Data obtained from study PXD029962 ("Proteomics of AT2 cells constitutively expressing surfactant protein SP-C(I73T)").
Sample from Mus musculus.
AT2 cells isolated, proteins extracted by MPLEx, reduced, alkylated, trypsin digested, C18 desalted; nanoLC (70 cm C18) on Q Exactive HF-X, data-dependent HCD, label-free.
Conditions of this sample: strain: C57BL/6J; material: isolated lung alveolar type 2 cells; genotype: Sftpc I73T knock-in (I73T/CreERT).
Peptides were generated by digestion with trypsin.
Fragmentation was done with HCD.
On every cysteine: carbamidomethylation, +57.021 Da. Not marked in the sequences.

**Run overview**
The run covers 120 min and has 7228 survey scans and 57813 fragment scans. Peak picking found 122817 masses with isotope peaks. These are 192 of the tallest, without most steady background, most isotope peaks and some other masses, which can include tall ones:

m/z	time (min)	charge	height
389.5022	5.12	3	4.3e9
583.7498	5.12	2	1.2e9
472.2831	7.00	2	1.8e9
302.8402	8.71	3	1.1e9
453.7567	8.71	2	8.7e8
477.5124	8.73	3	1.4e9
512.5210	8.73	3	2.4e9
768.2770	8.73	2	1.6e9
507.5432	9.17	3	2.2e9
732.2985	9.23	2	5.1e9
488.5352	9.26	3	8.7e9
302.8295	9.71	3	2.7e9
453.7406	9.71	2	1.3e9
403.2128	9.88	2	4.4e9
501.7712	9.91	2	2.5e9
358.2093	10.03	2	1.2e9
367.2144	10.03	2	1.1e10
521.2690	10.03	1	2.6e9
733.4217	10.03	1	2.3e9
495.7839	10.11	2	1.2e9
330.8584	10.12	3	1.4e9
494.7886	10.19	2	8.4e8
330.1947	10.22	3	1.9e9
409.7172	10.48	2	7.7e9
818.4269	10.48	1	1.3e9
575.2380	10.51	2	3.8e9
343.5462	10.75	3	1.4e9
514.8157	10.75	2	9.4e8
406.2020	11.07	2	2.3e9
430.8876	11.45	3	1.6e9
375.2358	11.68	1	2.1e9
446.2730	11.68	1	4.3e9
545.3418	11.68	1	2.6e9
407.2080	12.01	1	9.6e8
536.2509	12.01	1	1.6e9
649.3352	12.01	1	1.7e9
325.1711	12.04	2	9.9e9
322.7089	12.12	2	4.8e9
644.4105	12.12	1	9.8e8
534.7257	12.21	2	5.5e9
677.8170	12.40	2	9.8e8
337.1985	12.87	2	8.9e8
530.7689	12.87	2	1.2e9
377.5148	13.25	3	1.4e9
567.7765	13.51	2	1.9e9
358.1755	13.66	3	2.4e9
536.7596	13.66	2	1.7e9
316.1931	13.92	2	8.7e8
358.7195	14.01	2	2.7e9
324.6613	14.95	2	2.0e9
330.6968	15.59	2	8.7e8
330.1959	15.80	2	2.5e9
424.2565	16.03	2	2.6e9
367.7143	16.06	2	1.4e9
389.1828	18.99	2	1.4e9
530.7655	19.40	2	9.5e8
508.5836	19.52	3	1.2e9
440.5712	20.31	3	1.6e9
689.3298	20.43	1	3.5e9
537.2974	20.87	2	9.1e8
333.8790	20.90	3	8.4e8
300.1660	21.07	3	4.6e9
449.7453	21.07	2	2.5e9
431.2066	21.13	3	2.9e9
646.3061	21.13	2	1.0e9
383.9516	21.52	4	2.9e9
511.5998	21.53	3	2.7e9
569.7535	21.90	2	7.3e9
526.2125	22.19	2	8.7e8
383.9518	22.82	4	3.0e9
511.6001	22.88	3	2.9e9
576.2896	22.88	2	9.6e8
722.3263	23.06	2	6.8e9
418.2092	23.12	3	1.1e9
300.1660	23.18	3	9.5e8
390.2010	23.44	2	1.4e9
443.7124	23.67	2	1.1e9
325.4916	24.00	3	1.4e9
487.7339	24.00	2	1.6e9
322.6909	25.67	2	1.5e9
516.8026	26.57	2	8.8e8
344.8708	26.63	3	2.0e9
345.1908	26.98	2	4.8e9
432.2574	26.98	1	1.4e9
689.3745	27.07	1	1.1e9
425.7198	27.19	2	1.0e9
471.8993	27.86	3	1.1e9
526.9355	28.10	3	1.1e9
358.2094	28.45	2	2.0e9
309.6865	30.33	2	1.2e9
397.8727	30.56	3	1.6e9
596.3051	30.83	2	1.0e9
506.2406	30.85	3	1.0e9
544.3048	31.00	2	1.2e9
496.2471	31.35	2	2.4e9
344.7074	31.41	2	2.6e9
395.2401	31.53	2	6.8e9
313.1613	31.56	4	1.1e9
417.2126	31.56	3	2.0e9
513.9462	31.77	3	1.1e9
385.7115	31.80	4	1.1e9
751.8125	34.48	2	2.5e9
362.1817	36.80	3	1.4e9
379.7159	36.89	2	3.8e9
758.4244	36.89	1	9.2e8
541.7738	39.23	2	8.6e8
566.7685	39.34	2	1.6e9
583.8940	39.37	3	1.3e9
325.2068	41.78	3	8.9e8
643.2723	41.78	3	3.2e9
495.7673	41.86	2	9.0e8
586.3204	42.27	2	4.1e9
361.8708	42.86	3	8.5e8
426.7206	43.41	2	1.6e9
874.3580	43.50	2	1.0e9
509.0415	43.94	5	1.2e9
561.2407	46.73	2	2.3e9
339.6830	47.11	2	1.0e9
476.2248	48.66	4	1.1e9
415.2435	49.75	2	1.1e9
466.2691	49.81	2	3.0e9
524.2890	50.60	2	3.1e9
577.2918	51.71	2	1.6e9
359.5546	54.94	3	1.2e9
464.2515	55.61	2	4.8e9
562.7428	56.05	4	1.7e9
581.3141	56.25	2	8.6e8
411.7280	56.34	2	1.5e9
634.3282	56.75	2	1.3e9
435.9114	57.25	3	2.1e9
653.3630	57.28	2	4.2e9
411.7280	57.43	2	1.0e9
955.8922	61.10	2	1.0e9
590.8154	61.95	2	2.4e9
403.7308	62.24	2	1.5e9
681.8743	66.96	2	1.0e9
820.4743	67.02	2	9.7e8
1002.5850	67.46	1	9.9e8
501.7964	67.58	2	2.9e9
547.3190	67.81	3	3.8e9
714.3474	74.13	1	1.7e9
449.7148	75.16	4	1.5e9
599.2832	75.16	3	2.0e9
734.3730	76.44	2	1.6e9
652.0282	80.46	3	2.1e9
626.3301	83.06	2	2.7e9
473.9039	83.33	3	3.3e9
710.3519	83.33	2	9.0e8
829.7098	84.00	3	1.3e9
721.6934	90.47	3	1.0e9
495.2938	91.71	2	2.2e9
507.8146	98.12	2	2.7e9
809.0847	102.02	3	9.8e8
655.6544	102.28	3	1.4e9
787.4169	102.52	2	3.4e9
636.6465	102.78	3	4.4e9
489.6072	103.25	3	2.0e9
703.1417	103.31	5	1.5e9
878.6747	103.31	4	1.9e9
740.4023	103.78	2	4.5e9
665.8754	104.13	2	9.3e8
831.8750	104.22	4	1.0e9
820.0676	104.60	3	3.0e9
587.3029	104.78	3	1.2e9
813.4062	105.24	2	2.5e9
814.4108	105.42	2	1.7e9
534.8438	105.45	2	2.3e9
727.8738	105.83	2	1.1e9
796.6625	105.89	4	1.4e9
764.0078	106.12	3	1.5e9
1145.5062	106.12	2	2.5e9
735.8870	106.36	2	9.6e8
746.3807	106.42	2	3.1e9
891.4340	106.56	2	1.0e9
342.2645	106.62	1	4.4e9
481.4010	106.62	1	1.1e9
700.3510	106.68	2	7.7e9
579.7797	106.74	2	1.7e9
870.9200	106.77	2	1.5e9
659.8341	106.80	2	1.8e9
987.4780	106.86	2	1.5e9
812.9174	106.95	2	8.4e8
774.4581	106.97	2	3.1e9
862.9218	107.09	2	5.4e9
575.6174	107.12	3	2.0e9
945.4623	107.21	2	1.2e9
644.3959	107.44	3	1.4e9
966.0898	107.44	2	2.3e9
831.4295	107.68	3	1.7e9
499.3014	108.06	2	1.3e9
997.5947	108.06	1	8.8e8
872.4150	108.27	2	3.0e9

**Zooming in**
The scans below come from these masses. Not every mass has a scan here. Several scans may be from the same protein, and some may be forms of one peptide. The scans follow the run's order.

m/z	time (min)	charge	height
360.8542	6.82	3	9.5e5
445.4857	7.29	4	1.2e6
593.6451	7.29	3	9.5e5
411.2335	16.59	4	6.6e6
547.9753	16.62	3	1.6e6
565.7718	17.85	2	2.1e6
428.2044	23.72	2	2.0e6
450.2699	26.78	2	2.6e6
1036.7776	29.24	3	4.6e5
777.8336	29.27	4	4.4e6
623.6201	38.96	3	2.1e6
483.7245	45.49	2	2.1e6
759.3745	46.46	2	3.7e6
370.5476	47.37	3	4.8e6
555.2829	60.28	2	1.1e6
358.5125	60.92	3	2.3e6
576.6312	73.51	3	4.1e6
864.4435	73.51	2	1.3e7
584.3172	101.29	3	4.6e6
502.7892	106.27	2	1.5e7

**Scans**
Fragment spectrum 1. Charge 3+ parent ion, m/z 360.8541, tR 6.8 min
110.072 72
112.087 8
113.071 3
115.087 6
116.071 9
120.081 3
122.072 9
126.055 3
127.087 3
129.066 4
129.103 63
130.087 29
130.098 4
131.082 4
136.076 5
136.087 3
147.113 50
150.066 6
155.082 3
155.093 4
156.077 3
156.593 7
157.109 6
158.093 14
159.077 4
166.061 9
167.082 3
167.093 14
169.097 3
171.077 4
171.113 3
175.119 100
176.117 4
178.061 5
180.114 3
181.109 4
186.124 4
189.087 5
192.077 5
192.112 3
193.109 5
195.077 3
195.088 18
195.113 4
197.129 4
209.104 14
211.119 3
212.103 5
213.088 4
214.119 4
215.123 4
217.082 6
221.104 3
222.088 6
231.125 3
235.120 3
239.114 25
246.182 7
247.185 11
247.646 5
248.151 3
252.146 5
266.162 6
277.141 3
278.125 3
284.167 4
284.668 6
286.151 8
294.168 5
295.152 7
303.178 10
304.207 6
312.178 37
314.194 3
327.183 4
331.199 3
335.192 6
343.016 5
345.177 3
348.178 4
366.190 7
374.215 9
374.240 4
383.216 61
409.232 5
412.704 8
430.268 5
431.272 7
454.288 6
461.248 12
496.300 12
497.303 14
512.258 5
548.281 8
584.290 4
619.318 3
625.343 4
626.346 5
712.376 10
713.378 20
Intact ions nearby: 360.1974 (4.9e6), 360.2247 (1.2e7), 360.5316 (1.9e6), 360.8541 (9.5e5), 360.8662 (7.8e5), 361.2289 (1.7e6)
Putative peptide: KTTMASSAQR, confident
Protein: Centrin-2 (Cetn2, Q9R1K9)
Fragment ions:
y1: 175.119
y2: 303.178
y3: 374.215
y4: 461.248
y4++: 231.125
y5: 548.281
y6: 619.318
b3: 331.199
y1-H2O: 157.109
y1-NH3: 158.093
y2-NH3: 286.151
imm. R-NH3: 112.087

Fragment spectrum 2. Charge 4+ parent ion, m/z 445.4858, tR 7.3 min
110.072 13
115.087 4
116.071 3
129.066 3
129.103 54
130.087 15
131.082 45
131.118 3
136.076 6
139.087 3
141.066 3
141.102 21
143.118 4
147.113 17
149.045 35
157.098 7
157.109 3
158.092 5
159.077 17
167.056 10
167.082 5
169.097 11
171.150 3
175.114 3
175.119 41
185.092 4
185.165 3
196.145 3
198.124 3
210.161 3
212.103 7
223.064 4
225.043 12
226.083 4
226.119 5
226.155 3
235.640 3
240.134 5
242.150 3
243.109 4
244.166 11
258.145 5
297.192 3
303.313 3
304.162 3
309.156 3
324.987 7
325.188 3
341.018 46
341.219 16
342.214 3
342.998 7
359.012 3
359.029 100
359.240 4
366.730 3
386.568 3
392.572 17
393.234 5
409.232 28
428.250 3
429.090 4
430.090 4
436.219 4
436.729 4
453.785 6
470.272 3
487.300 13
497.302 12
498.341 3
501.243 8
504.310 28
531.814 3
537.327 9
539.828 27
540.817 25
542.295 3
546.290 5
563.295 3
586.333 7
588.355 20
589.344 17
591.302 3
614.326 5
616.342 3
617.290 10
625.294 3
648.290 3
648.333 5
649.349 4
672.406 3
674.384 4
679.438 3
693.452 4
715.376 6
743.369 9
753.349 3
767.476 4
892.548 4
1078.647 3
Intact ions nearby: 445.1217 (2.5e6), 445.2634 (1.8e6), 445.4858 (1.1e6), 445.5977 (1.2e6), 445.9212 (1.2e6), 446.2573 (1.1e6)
Putative peptide: KVNQQPNANDKNSPPK, probable
Protein: Ubiquitin carboxyl-terminal hydrolase 14 (Usp14, Q9JMA1)
Fragment ions:
y1: 147.113
y2: 244.166
y3: 341.219
y4: 428.250
y5: 542.295
y11++: 591.302
b3: 342.214
b4: 470.272
b4++: 235.640
y1-H2O: 129.103
y1-NH3: 130.087
y2-H2O: 226.155
b2-H2O: 210.161
b3-NH3: 325.188

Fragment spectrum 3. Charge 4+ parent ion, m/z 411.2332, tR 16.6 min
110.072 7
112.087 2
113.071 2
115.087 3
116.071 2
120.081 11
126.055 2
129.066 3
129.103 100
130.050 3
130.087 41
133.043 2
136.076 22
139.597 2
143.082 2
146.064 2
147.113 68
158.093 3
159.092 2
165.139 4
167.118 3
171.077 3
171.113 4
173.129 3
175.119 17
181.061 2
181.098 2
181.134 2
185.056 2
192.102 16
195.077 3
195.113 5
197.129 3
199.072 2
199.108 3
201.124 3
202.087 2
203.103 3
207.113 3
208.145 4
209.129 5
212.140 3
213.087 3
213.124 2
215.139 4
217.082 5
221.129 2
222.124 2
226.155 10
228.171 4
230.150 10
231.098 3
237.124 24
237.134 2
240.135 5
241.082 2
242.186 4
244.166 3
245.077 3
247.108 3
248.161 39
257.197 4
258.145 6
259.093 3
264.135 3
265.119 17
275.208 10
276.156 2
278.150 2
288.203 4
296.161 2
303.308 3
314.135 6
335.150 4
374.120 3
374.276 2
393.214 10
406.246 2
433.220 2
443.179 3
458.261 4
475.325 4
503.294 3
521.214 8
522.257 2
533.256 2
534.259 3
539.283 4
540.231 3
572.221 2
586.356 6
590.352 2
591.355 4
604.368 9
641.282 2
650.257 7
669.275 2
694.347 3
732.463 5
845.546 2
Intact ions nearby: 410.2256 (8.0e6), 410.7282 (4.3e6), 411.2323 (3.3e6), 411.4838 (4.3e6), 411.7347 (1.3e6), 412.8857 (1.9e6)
Putative peptide: KPPTDEELKETVKK, confident
Protein: Protein DEK (Dek, Q7TNV0)
Fragment ions:
y1: 147.113
y2: 275.208
y3: 374.276
y4: 475.325
y5: 604.368
y6: 732.463
y7: 845.546
b2: 226.155
b5: 539.283
y1-H2O: 129.103
y1-NH3: 130.087
y2-H2O: 257.197
y5-H2O: 586.356
b2-H2O: 208.145
b2-NH3: 209.129
b4-H2O: 406.246
b5-NH3: 522.257
int PPT-H2O: 278.150
int PPT: 296.161
int PTD: 314.135
int DEE: 374.120
int PTDE: 443.179
int KETV: 458.261
int PPTDE: 540.231
int PTDEE: 572.221
int PPTDEE: 669.275

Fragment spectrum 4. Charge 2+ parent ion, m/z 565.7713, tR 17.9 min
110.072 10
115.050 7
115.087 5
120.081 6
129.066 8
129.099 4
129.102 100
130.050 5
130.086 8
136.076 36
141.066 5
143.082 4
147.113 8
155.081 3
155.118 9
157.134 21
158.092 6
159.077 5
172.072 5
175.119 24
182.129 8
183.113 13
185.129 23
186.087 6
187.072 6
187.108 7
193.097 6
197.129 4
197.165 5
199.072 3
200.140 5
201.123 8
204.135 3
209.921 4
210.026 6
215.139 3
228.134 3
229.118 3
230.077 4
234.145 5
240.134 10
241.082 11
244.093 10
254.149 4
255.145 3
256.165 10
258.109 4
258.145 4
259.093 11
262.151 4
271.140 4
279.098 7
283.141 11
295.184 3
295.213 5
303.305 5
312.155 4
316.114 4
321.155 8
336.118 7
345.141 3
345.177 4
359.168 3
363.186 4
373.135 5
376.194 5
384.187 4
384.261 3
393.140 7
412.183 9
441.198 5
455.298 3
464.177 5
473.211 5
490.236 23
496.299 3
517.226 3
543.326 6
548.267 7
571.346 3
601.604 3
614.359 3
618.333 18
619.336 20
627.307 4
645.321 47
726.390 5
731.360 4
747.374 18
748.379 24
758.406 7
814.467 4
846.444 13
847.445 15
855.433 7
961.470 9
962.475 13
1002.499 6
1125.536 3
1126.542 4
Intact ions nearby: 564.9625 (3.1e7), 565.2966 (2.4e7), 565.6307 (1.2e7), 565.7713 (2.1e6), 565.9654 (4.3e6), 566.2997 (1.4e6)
Putative peptide: GGEELPGQESK, probable
Protein: Glutamate rich 3 (Erich3, F6QRE9)
Fragment ions:
y1: 147.113
y2: 234.145
y3: 363.186
y5: 548.267
y6: 645.321
y7: 758.406
b2: 115.050
b3: 244.093
b4: 373.135
y1-H2O: 129.102
y1-NH3: 130.086
y3-H2O: 345.177
y6-H2O: 627.307
a4: 345.141

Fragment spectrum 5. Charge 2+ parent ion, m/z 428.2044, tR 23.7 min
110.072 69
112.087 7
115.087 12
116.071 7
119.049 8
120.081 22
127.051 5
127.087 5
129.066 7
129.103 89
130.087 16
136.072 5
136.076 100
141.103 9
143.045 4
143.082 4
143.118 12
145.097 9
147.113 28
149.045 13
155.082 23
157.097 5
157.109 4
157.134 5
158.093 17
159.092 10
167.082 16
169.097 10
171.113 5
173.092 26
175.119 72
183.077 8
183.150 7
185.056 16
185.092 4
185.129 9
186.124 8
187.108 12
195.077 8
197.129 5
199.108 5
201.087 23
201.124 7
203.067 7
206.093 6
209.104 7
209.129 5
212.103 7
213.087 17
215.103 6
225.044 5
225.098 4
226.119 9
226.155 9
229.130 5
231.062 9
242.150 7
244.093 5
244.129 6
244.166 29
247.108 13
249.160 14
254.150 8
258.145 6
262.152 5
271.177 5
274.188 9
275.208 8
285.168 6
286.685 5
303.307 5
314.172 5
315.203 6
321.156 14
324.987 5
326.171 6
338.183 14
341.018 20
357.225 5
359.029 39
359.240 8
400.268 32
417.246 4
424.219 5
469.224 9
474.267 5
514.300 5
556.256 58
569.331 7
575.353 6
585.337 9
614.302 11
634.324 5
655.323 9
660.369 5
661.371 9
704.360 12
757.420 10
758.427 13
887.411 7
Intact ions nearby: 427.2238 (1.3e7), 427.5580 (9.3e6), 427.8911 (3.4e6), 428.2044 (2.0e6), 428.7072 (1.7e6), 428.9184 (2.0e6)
Putative peptide: EAVSMYR, probable
Protein: Piercer of microtubule wall 1 protein (Pierce1, Q5BN45)
Fragment ions:
y1: 175.119
y2: 338.183
y3: 469.224
y4: 556.256
y5: 655.323
b2: 201.087
y1-H2O: 157.109
y1-NH3: 158.093
y2-NH3: 321.156
b2-H2O: 183.077
a2: 173.092
int AVS: 258.145
imm. R-NH3: 112.087
imm. Y: 136.076

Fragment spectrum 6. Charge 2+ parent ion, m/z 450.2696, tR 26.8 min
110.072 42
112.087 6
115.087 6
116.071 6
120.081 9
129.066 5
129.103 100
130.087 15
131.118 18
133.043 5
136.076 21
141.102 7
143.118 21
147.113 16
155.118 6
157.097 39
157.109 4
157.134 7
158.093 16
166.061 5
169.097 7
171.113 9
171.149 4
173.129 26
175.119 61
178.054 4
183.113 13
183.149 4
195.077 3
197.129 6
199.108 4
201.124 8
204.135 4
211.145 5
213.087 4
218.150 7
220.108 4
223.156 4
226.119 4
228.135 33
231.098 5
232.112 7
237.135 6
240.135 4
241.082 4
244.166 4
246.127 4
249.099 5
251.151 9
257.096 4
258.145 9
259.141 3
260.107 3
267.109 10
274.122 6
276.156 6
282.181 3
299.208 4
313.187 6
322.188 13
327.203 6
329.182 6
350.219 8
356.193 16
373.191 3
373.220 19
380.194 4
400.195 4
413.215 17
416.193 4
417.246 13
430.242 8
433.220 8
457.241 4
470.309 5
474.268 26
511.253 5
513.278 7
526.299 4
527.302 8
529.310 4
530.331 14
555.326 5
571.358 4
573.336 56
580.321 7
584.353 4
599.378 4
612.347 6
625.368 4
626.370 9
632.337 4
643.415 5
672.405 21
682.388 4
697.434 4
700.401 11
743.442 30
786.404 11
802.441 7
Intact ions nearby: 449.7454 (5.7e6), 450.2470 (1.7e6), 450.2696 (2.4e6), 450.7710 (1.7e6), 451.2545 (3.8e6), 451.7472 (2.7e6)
Putative peptide: GVAVVTPTR, confident
Protein: Uncharacterized protein C6orf132 homolog (Q91Z58)
Fragment ions:
y1: 175.119
y3: 373.220
y4: 474.268
y5: 573.336
y6: 672.405
y7: 743.442
b2: 157.097
b3: 228.135
b4: 327.203
y1-H2O: 157.109
y1-NH3: 158.093
y2-NH3: 259.141
y3-NH3: 356.193
y4-NH3: 457.241
y5-H2O: 555.326
a2: 129.103
a4: 299.208
int VA-CO: 143.118
int VA: 171.113
int VT-CO: 173.129
int VT-H2O: 183.113
int TP: 199.108
int VT: 201.124
imm. R-NH3: 112.087
Probably co-isolated: LCVLHEK [z=2] - y1 147.113, b2 274.122, y2 276.156, b3 373.191, y3 413.215, y4 526.299, y5 625.368

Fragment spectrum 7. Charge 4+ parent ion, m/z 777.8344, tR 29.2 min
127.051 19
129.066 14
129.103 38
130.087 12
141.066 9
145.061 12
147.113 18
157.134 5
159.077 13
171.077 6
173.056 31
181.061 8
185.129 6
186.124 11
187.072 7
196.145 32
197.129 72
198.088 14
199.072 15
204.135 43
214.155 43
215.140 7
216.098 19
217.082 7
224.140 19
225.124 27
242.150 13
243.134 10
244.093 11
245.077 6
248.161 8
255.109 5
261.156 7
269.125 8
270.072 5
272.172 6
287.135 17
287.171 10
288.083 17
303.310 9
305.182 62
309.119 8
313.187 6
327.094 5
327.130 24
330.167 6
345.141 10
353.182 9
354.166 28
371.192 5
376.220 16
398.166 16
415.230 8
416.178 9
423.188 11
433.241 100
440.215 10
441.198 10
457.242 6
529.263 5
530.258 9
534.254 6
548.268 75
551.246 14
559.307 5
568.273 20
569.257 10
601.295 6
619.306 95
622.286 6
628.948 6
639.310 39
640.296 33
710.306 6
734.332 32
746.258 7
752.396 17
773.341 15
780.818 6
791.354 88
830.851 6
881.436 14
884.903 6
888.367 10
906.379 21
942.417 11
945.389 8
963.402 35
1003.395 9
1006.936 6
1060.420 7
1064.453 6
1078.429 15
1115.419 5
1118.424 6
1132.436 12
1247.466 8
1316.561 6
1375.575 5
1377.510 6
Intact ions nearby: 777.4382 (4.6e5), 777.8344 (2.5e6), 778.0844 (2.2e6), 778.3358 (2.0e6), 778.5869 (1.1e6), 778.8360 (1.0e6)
Putative peptide: QLESQALEEKERDDDDEDGDGDADGATGK, confident
Protein: Methionine aminopeptidase 2 (Metap2, O08663)
Fragment ions:
y1: 147.113
y2: 204.135
y3: 305.182
y4: 376.220
y5: 433.241
y6: 548.268
y7: 619.306
y8: 734.332
y9: 791.354
y10: 906.379
y11: 963.402
y12: 1078.429
b2: 242.150
b3: 371.192
y1-H2O: 129.103
y1-NH3: 130.087
y2-H2O: 186.124
y3-H2O: 287.171
y5-H2O: 415.230
y6-H2O: 530.258
y7-H2O: 601.295
y10-H2O: 888.367
y11-H2O: 945.389
y12-H2O: 1060.420
b2-H2O: 224.140
b2-NH3: 225.124
b3-H2O: 353.182
b3-NH3: 354.166
b4-H2O: 440.215
b4-NH3: 441.198
b5-H2O: 568.273
b5-NH3: 569.257
b6-H2O: 639.310
b6-NH3: 640.296
b7-H2O: 752.396
b8-H2O: 881.436
b15-H2O++: 884.903
b16-H2O++: 942.417
b17-H2O++: 1006.936
b18-H2O++: 1064.453
a2: 214.155
int GA: 129.066
int TG-H2O: 141.066
int DG-CO: 145.061
int AL-CO: 157.134
int TG: 159.077
int DG: 173.056
int AL: 185.129
int DA: 187.072
int SQ-H2O: 198.088
int ES-H2O: 199.072
int LE-CO: 215.140
int SQ: 216.098
int ES: 217.082
int LE: 243.134
int GDA: 244.093
int DE: 245.077
int SQA-H2O: 269.125
int SQA: 287.135
int DGD: 288.083
int QAL: 313.187
int ESQ-H2O: 327.130
int LES: 330.167
int ESQ: 345.141
int ESQA: 416.178

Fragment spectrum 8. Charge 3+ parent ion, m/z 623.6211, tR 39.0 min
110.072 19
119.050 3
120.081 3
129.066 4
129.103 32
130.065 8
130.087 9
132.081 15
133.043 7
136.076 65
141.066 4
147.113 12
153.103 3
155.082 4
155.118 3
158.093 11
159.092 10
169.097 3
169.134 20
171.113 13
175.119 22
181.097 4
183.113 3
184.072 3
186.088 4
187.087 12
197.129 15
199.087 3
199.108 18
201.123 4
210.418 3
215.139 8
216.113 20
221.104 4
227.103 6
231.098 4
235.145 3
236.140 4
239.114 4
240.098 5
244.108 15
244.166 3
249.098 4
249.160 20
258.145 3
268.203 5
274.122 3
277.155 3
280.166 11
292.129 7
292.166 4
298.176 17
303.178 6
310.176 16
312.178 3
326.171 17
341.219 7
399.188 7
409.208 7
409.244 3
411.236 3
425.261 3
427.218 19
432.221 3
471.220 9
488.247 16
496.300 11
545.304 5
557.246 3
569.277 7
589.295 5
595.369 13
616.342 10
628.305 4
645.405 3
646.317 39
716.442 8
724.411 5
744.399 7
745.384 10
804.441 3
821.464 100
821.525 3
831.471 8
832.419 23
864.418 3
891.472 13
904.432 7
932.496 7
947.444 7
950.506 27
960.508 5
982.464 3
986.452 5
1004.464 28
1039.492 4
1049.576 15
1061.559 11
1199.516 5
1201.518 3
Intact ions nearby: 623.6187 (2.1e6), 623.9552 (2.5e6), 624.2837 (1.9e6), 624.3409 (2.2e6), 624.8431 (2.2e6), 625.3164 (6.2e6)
Putative peptide: IYQQHCGGENLCVYK, confident
Protein: Glutamate rich 3 (Erich3, F6QRE9)
Fragment ions:
y1: 147.113
y2: 310.176
y3: 409.244
y4: 569.277
y8: 982.464
y9: 1039.492
y10: 1199.516
b2: 277.155
y1-H2O: 129.103
y1-NH3: 130.087
y2-H2O: 292.166
a2: 249.160
imm. H: 110.072
imm. C(cam): 133.043
imm. Y: 136.076

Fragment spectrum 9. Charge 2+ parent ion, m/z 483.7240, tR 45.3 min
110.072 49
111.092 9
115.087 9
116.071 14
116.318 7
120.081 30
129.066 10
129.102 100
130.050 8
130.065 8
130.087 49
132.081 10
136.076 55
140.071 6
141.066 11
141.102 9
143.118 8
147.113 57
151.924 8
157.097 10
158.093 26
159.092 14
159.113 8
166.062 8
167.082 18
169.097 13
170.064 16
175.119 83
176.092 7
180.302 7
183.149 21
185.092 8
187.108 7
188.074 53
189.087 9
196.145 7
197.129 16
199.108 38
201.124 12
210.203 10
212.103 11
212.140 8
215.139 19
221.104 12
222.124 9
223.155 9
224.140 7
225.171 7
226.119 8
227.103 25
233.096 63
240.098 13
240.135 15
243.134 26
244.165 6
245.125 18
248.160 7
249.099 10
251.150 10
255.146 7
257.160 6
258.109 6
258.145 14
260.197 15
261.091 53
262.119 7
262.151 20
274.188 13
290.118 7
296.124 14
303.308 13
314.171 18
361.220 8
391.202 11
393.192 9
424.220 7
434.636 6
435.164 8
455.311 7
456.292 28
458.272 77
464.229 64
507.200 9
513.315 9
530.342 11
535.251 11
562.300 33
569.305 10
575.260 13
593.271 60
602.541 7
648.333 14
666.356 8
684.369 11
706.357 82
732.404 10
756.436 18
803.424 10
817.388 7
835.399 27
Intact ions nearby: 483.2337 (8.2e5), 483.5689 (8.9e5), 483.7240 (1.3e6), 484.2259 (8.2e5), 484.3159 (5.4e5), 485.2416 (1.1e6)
Putative peptide: MELEAMSR, confident
Protein: Dolichyl-diphosphooligosaccharide--protein glycosyltransferase subunit TMEM258 (Tmem258, P61166)
Fragment ions:
y1: 175.119
y2: 262.151
y3: 393.192
y4: 464.229
y5: 593.271
y6: 706.357
y7: 835.399
b2: 261.091
y1-NH3: 158.093
y2-NH3: 245.125
y5-H2O: 575.260
y7-H2O: 817.388
a2: 233.096
int AMS: 290.118
int LEA: 314.171

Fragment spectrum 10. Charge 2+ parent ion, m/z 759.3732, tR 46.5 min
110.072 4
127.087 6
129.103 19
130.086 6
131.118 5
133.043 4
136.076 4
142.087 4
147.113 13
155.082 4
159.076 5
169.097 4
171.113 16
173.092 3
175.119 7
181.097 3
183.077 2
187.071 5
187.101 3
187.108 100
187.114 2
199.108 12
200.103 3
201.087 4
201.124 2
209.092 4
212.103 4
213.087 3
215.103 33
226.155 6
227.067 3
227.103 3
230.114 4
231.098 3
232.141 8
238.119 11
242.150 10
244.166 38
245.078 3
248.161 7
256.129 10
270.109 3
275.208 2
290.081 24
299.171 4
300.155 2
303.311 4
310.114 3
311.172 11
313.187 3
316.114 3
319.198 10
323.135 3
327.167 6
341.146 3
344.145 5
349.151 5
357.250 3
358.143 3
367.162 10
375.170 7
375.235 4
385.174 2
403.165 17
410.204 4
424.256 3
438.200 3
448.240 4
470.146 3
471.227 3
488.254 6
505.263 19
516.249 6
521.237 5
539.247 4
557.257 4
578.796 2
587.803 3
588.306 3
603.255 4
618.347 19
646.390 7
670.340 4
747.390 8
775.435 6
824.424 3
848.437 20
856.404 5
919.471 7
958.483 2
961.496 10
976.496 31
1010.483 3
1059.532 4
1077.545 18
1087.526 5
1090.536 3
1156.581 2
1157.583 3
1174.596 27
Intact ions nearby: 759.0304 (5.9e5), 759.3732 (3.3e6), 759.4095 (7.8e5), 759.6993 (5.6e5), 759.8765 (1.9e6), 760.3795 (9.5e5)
Putative peptide: DVEPTGATELGEATK, confident
Protein: Glutamate rich 3 (Erich3, F6QRE9)
Fragment ions:
y1: 147.113
y2: 248.161
y3: 319.198
y4: 448.240
y5: 505.263
y6: 618.347
y7: 747.390
y8: 848.437
y9: 919.471
y10: 976.496
y11: 1077.545
y12: 1174.596
y12++: 587.803
b2: 215.103
b3: 344.145
y1-H2O: 129.103
y1-NH3: 130.086
y10-H2O: 958.483
y11-H2O: 1059.532
y12-H2O: 1156.581
y12-H2O++: 578.796
a2: 187.108
int AT-H2O: 155.082
int TG: 159.076
int LG: 171.113
int AT: 173.092
int PT-H2O: 181.097
int EA-H2O: 183.077
int GE: 187.071
int PT: 199.108
int EA: 201.087
int EP-H2O: 209.092
int TGA-H2O: 212.103
int TE-H2O: 213.087
int EP: 227.103
int TGA: 230.114
int TE: 231.098
int PTG-H2O: 238.119
int PTG: 256.129
int ELG: 300.155
int PTGA: 327.167
int EPTG: 385.174
int PTGATE: 557.257
y12++ isotope: 588.306
y12-H2O isotope: 1157.583

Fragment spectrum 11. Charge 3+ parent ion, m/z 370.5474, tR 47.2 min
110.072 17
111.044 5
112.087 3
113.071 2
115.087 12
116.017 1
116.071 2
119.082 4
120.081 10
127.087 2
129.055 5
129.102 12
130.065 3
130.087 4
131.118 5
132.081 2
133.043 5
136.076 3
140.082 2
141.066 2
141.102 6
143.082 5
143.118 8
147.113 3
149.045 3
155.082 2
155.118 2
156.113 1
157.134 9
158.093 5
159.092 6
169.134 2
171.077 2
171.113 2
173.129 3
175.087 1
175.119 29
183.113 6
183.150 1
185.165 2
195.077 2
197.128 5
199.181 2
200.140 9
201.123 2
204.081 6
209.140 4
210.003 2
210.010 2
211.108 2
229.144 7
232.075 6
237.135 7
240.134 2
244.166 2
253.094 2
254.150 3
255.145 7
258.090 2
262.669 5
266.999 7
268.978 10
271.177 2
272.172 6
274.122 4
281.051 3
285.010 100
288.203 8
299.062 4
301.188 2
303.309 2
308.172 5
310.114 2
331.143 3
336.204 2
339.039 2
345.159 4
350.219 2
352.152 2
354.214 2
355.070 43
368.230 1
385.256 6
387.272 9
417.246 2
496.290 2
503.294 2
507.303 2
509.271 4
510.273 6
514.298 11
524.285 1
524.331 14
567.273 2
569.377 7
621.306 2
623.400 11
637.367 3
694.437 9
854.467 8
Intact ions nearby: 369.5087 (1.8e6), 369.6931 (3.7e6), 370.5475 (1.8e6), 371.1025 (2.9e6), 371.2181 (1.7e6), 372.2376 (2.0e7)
Putative peptide: AALCAVHVIR, confident
Protein: AP-1 complex subunit gamma-1 (Ap1g1, P22892)
Fragment ions:
y1: 175.119
y2: 288.203
y3: 387.272
y4: 524.331
y4++: 262.669
y5: 623.400
y6: 694.437
y7: 854.467
b2: 143.082
y1-NH3: 158.093
y2-NH3: 271.177
y4-NH3: 507.303
a2: 115.087
int AVH: 308.172
int CAV: 331.143
int VHV: 336.204
int ALC: 345.159
int HVI: 350.219
imm. H: 110.072
imm. R-NH3: 112.087
imm. C(cam): 133.043

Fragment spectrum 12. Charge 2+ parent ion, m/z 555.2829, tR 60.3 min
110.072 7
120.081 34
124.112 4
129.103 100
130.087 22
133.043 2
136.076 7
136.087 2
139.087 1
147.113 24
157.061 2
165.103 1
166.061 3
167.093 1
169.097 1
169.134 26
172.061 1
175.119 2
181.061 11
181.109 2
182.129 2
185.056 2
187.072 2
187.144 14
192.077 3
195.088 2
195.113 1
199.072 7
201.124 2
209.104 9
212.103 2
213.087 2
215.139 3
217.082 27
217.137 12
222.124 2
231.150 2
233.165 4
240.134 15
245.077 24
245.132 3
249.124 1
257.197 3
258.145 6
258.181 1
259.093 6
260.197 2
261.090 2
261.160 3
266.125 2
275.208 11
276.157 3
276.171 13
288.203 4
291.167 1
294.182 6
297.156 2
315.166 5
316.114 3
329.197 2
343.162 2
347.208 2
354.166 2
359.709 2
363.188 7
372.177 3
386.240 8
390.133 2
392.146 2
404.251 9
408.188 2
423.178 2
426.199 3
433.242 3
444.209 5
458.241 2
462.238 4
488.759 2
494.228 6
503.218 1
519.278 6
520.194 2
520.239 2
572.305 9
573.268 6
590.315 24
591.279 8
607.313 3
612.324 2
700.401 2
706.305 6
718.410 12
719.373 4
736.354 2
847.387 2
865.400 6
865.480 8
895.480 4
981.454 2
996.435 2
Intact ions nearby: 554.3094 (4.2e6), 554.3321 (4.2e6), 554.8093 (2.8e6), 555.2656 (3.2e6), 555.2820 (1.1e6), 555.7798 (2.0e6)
Putative peptide: KFDEWKEK, probable
Protein: Cilium assembly protein DZIP1L (Dzip1l, Q499E4)
Fragment ions:
y1: 147.113
y2: 276.157
y3: 404.251
y5: 719.373
b2: 276.171
b4: 520.239
y1-H2O: 129.103
y1-NH3: 130.087
y2-H2O: 258.145
y3-H2O: 386.240
b4-NH3: 503.218
int FDE: 392.146
int EWKE: 573.268
imm. F: 120.081
Probably co-isolated: LMEEIMSEK [z=2] - b2 245.132, y3 363.188, y4 494.228, y5 607.313, y6 736.354, y7 865.400, y8 996.435

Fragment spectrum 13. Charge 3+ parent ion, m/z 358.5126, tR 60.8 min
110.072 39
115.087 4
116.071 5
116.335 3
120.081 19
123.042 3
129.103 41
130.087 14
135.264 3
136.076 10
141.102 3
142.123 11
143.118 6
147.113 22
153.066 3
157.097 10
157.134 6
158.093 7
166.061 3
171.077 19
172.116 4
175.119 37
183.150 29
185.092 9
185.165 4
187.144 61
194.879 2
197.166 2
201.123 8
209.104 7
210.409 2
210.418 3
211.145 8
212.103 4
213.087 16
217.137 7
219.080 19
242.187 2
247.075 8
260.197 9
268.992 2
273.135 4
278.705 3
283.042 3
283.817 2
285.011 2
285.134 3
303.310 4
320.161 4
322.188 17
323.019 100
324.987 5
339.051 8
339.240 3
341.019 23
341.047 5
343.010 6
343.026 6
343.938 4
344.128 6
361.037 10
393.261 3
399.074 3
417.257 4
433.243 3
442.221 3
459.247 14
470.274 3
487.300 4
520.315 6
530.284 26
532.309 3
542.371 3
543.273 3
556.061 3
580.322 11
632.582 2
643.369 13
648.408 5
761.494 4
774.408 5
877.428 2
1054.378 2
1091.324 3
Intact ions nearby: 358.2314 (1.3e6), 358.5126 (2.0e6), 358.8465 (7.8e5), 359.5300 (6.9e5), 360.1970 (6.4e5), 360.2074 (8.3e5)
Putative peptide: SPDMLAHFR, confident
Protein: AP-1 complex subunit gamma-1 (Ap1g1, P22892)
Fragment ions:
y1: 175.119
y2: 322.188
y3: 459.247
y4: 530.284
y5: 643.369
y6: 774.408
b2: 185.092
y1-NH3: 158.093
y3-NH3: 442.221
a2: 157.097
int PDM: 344.128
imm. H: 110.072
imm. F: 120.081

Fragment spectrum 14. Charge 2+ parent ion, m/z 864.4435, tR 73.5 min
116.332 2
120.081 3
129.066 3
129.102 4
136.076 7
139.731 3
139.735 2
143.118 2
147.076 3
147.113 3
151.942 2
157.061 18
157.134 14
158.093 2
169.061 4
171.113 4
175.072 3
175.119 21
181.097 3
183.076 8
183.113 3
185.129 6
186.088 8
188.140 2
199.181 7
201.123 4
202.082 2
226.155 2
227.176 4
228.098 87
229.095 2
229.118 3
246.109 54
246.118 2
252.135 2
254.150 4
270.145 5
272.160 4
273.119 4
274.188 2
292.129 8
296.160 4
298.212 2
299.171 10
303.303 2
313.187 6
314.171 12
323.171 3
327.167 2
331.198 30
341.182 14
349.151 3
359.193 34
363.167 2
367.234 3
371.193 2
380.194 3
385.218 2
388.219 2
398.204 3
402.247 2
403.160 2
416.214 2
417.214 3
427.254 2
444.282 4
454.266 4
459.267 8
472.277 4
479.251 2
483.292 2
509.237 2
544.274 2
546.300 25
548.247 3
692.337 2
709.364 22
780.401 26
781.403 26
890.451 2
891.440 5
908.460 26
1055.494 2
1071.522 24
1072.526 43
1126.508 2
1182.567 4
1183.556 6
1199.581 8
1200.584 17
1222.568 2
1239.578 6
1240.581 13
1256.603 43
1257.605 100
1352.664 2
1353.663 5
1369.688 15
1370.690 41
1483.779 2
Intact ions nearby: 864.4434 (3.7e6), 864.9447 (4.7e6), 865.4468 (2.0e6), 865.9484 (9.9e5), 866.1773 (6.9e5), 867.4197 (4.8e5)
Putative peptide: SSAILGQYQAYSGQVR, confident
Protein: GDH/6PGL endoplasmic bifunctional protein (H6pd, Q8CFX1)
Fragment ions:
y1: 175.119
y2: 274.188
y3: 402.247
y4: 459.267
y5: 546.300
y6: 709.364
y7: 780.401
y8: 908.460
y9: 1071.522
y10: 1199.581
y11: 1256.603
y12: 1369.688
b2: 175.072
b3: 246.109
b4: 359.193
b5: 472.277
y1-NH3: 158.093
y3-NH3: 385.218
y6-NH3: 692.337
y8-H2O: 890.451
y8-NH3: 891.440
y11-NH3: 1239.578
y12-NH3: 1352.664
b2-H2O: 157.061
b3-H2O: 228.098
b4-H2O: 341.182
b5-H2O: 454.266
a2: 147.076
a4: 331.198
a5: 444.282
int LG-CO: 143.118
int AI-CO: 157.134
int LG: 171.113
int AI: 185.129
int GQ: 186.088
int IL-CO: 199.181
int IL: 227.176
int SAI-H2O: 254.150
int SAI: 272.160
int SGQ: 273.119
int QY: 292.129
int AIL: 298.212
int LGQ: 299.171
int GQY: 349.151
int YQA: 363.167
imm. Y: 136.076

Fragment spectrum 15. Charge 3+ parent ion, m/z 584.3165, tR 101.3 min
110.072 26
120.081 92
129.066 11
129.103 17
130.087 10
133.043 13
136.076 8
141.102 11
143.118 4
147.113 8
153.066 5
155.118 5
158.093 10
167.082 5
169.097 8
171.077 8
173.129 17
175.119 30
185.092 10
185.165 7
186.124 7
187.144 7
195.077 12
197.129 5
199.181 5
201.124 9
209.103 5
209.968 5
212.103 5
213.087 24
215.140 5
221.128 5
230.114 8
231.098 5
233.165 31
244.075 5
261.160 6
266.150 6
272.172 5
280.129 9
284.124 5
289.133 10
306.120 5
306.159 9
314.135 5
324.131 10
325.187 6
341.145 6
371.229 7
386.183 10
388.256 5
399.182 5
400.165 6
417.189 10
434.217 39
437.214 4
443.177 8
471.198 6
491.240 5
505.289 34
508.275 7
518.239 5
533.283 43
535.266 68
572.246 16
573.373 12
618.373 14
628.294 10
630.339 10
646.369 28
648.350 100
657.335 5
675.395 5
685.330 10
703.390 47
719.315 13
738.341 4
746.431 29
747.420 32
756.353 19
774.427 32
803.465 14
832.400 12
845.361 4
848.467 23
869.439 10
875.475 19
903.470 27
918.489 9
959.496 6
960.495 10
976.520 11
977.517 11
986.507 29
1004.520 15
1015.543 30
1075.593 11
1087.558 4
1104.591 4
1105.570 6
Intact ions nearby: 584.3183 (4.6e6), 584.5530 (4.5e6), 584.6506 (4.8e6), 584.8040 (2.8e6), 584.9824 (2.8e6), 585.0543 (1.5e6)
Putative peptide: RYNVLGAETVLTQMR, confident
Protein: Heterogeneous nuclear ribonucleoprotein U-like protein 2 (Hnrnpul2, Q00PI9)
Fragment ions:
y1: 175.119
y2: 306.159
y4: 535.266
y5: 648.350
y6: 747.420
y7: 848.467
y8: 977.517
y10: 1105.570
b3: 434.217
b4: 533.283
b5: 646.369
b6: 703.390
b7: 774.427
b8: 903.470
b9: 1004.520
y1-NH3: 158.093
y2-NH3: 289.133
y4-NH3: 518.239
y5-H2O: 630.339
y8-H2O: 959.496
y10-H2O: 1087.558
b3-NH3: 417.189
b9-H2O: 986.507
a4: 505.289
a5: 618.373
a6: 675.395
a7: 746.431
a8: 875.475
a9: 976.520
int GA: 129.066
int TV-CO: 173.129
int LT-CO: 187.144
int LT-H2O: 197.129
int TV: 201.124
int TQ-H2O: 212.103
int ET-H2O: 213.087
int LT: 215.140
int TQ: 230.114
int ET: 231.098
imm. Y: 136.076

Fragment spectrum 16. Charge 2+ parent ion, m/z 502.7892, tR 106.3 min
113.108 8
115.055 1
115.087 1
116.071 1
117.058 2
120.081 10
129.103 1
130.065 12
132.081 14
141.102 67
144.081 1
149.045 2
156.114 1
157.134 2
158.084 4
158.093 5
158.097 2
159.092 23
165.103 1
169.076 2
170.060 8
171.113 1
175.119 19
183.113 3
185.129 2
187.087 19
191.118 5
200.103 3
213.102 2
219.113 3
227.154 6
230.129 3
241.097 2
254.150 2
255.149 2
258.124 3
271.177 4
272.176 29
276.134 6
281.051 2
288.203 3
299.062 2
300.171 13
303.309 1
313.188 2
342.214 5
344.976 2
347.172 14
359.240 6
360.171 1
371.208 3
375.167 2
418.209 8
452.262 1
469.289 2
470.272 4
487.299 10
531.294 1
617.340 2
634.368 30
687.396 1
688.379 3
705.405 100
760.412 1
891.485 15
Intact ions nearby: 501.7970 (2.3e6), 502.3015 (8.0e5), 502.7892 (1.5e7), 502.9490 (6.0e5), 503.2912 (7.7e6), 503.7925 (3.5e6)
Putative peptide: LWAFQALR, confident
Protein: GDH/6PGL endoplasmic bifunctional protein (H6pd, Q8CFX1)
Fragment ions:
y1: 175.119
y2: 288.203
y3: 359.240
y4: 487.299
y5: 634.368
y6: 705.405
y7: 891.485
b2: 300.171
b3: 371.208
y1-NH3: 158.093
y2-NH3: 271.177
y3-NH3: 342.214
y4-H2O: 469.289
y4-NH3: 470.272
y5-NH3: 617.340
y6-NH3: 688.379
a2: 272.176
int AL-CO: 157.134
int AL: 185.129
int AF-CO: 191.118
int QA: 200.103
int AF: 219.113
int WA-CO: 230.129
int WA: 258.124
int FQ: 276.134
int QAL: 313.188
int AFQ: 347.172
int AFQA: 418.209
imm. F: 120.081
imm. W: 159.092

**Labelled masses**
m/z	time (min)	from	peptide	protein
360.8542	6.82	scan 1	KTTMASSAQR	Cetn2
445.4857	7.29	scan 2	KVNQQPNANDKNSPPK	Usp14
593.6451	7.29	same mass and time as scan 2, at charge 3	KVNQQPNANDKNSPPK	Usp14
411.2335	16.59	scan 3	KPPTDEELKETVKK	Dek
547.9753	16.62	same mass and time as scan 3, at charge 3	KPPTDEELKETVKK	Dek
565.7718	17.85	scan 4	GGEELPGQESK	Erich3
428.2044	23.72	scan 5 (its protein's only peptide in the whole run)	EAVSMYR	Pierce1 (rests on one peptide)
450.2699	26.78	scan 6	GVAVVTPTR	Uncharacterized protein C6orf132 homolog (Q91Z58)
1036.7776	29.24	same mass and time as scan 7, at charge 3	QLESQALEEKERDDDDEDGDGDADGATGK	Metap2
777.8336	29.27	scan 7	QLESQALEEKERDDDDEDGDGDADGATGK	Metap2
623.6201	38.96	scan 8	IYQQHCGGENLCVYK	Erich3
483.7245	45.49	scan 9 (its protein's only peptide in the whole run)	MELEAMSR	Tmem258 (rests on one peptide)
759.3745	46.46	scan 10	DVEPTGATELGEATK	Erich3
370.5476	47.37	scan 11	AALCAVHVIR	Ap1g1
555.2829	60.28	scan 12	KFDEWKEK	Dzip1l
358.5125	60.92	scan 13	SPDMLAHFR	Ap1g1
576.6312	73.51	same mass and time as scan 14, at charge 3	SSAILGQYQAYSGQVR	H6pd
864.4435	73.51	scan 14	SSAILGQYQAYSGQVR	H6pd
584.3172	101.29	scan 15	RYNVLGAETVLTQMR	Hnrnpul2
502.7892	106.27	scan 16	LWAFQALR	H6pd

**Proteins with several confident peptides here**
- Scans 4, 8 and 10: 3 peptides of Glutamate rich 3 (Erich3, F6QRE9). These scans cover residues 314-328, 1305-1319 and 1355-1365 of its 1637 residues.
- Scans 11 and 13: 2 peptides of AP-1 complex subunit gamma-1 (Ap1g1, P22892). These scans cover residues 157-166 and 205-213 of its 822 residues.
- Scans 14 and 16: 2 peptides of GDH/6PGL endoplasmic bifunctional protein (H6pd, Q8CFX1). These scans cover residues 291-298 and 303-318 of its 789 residues.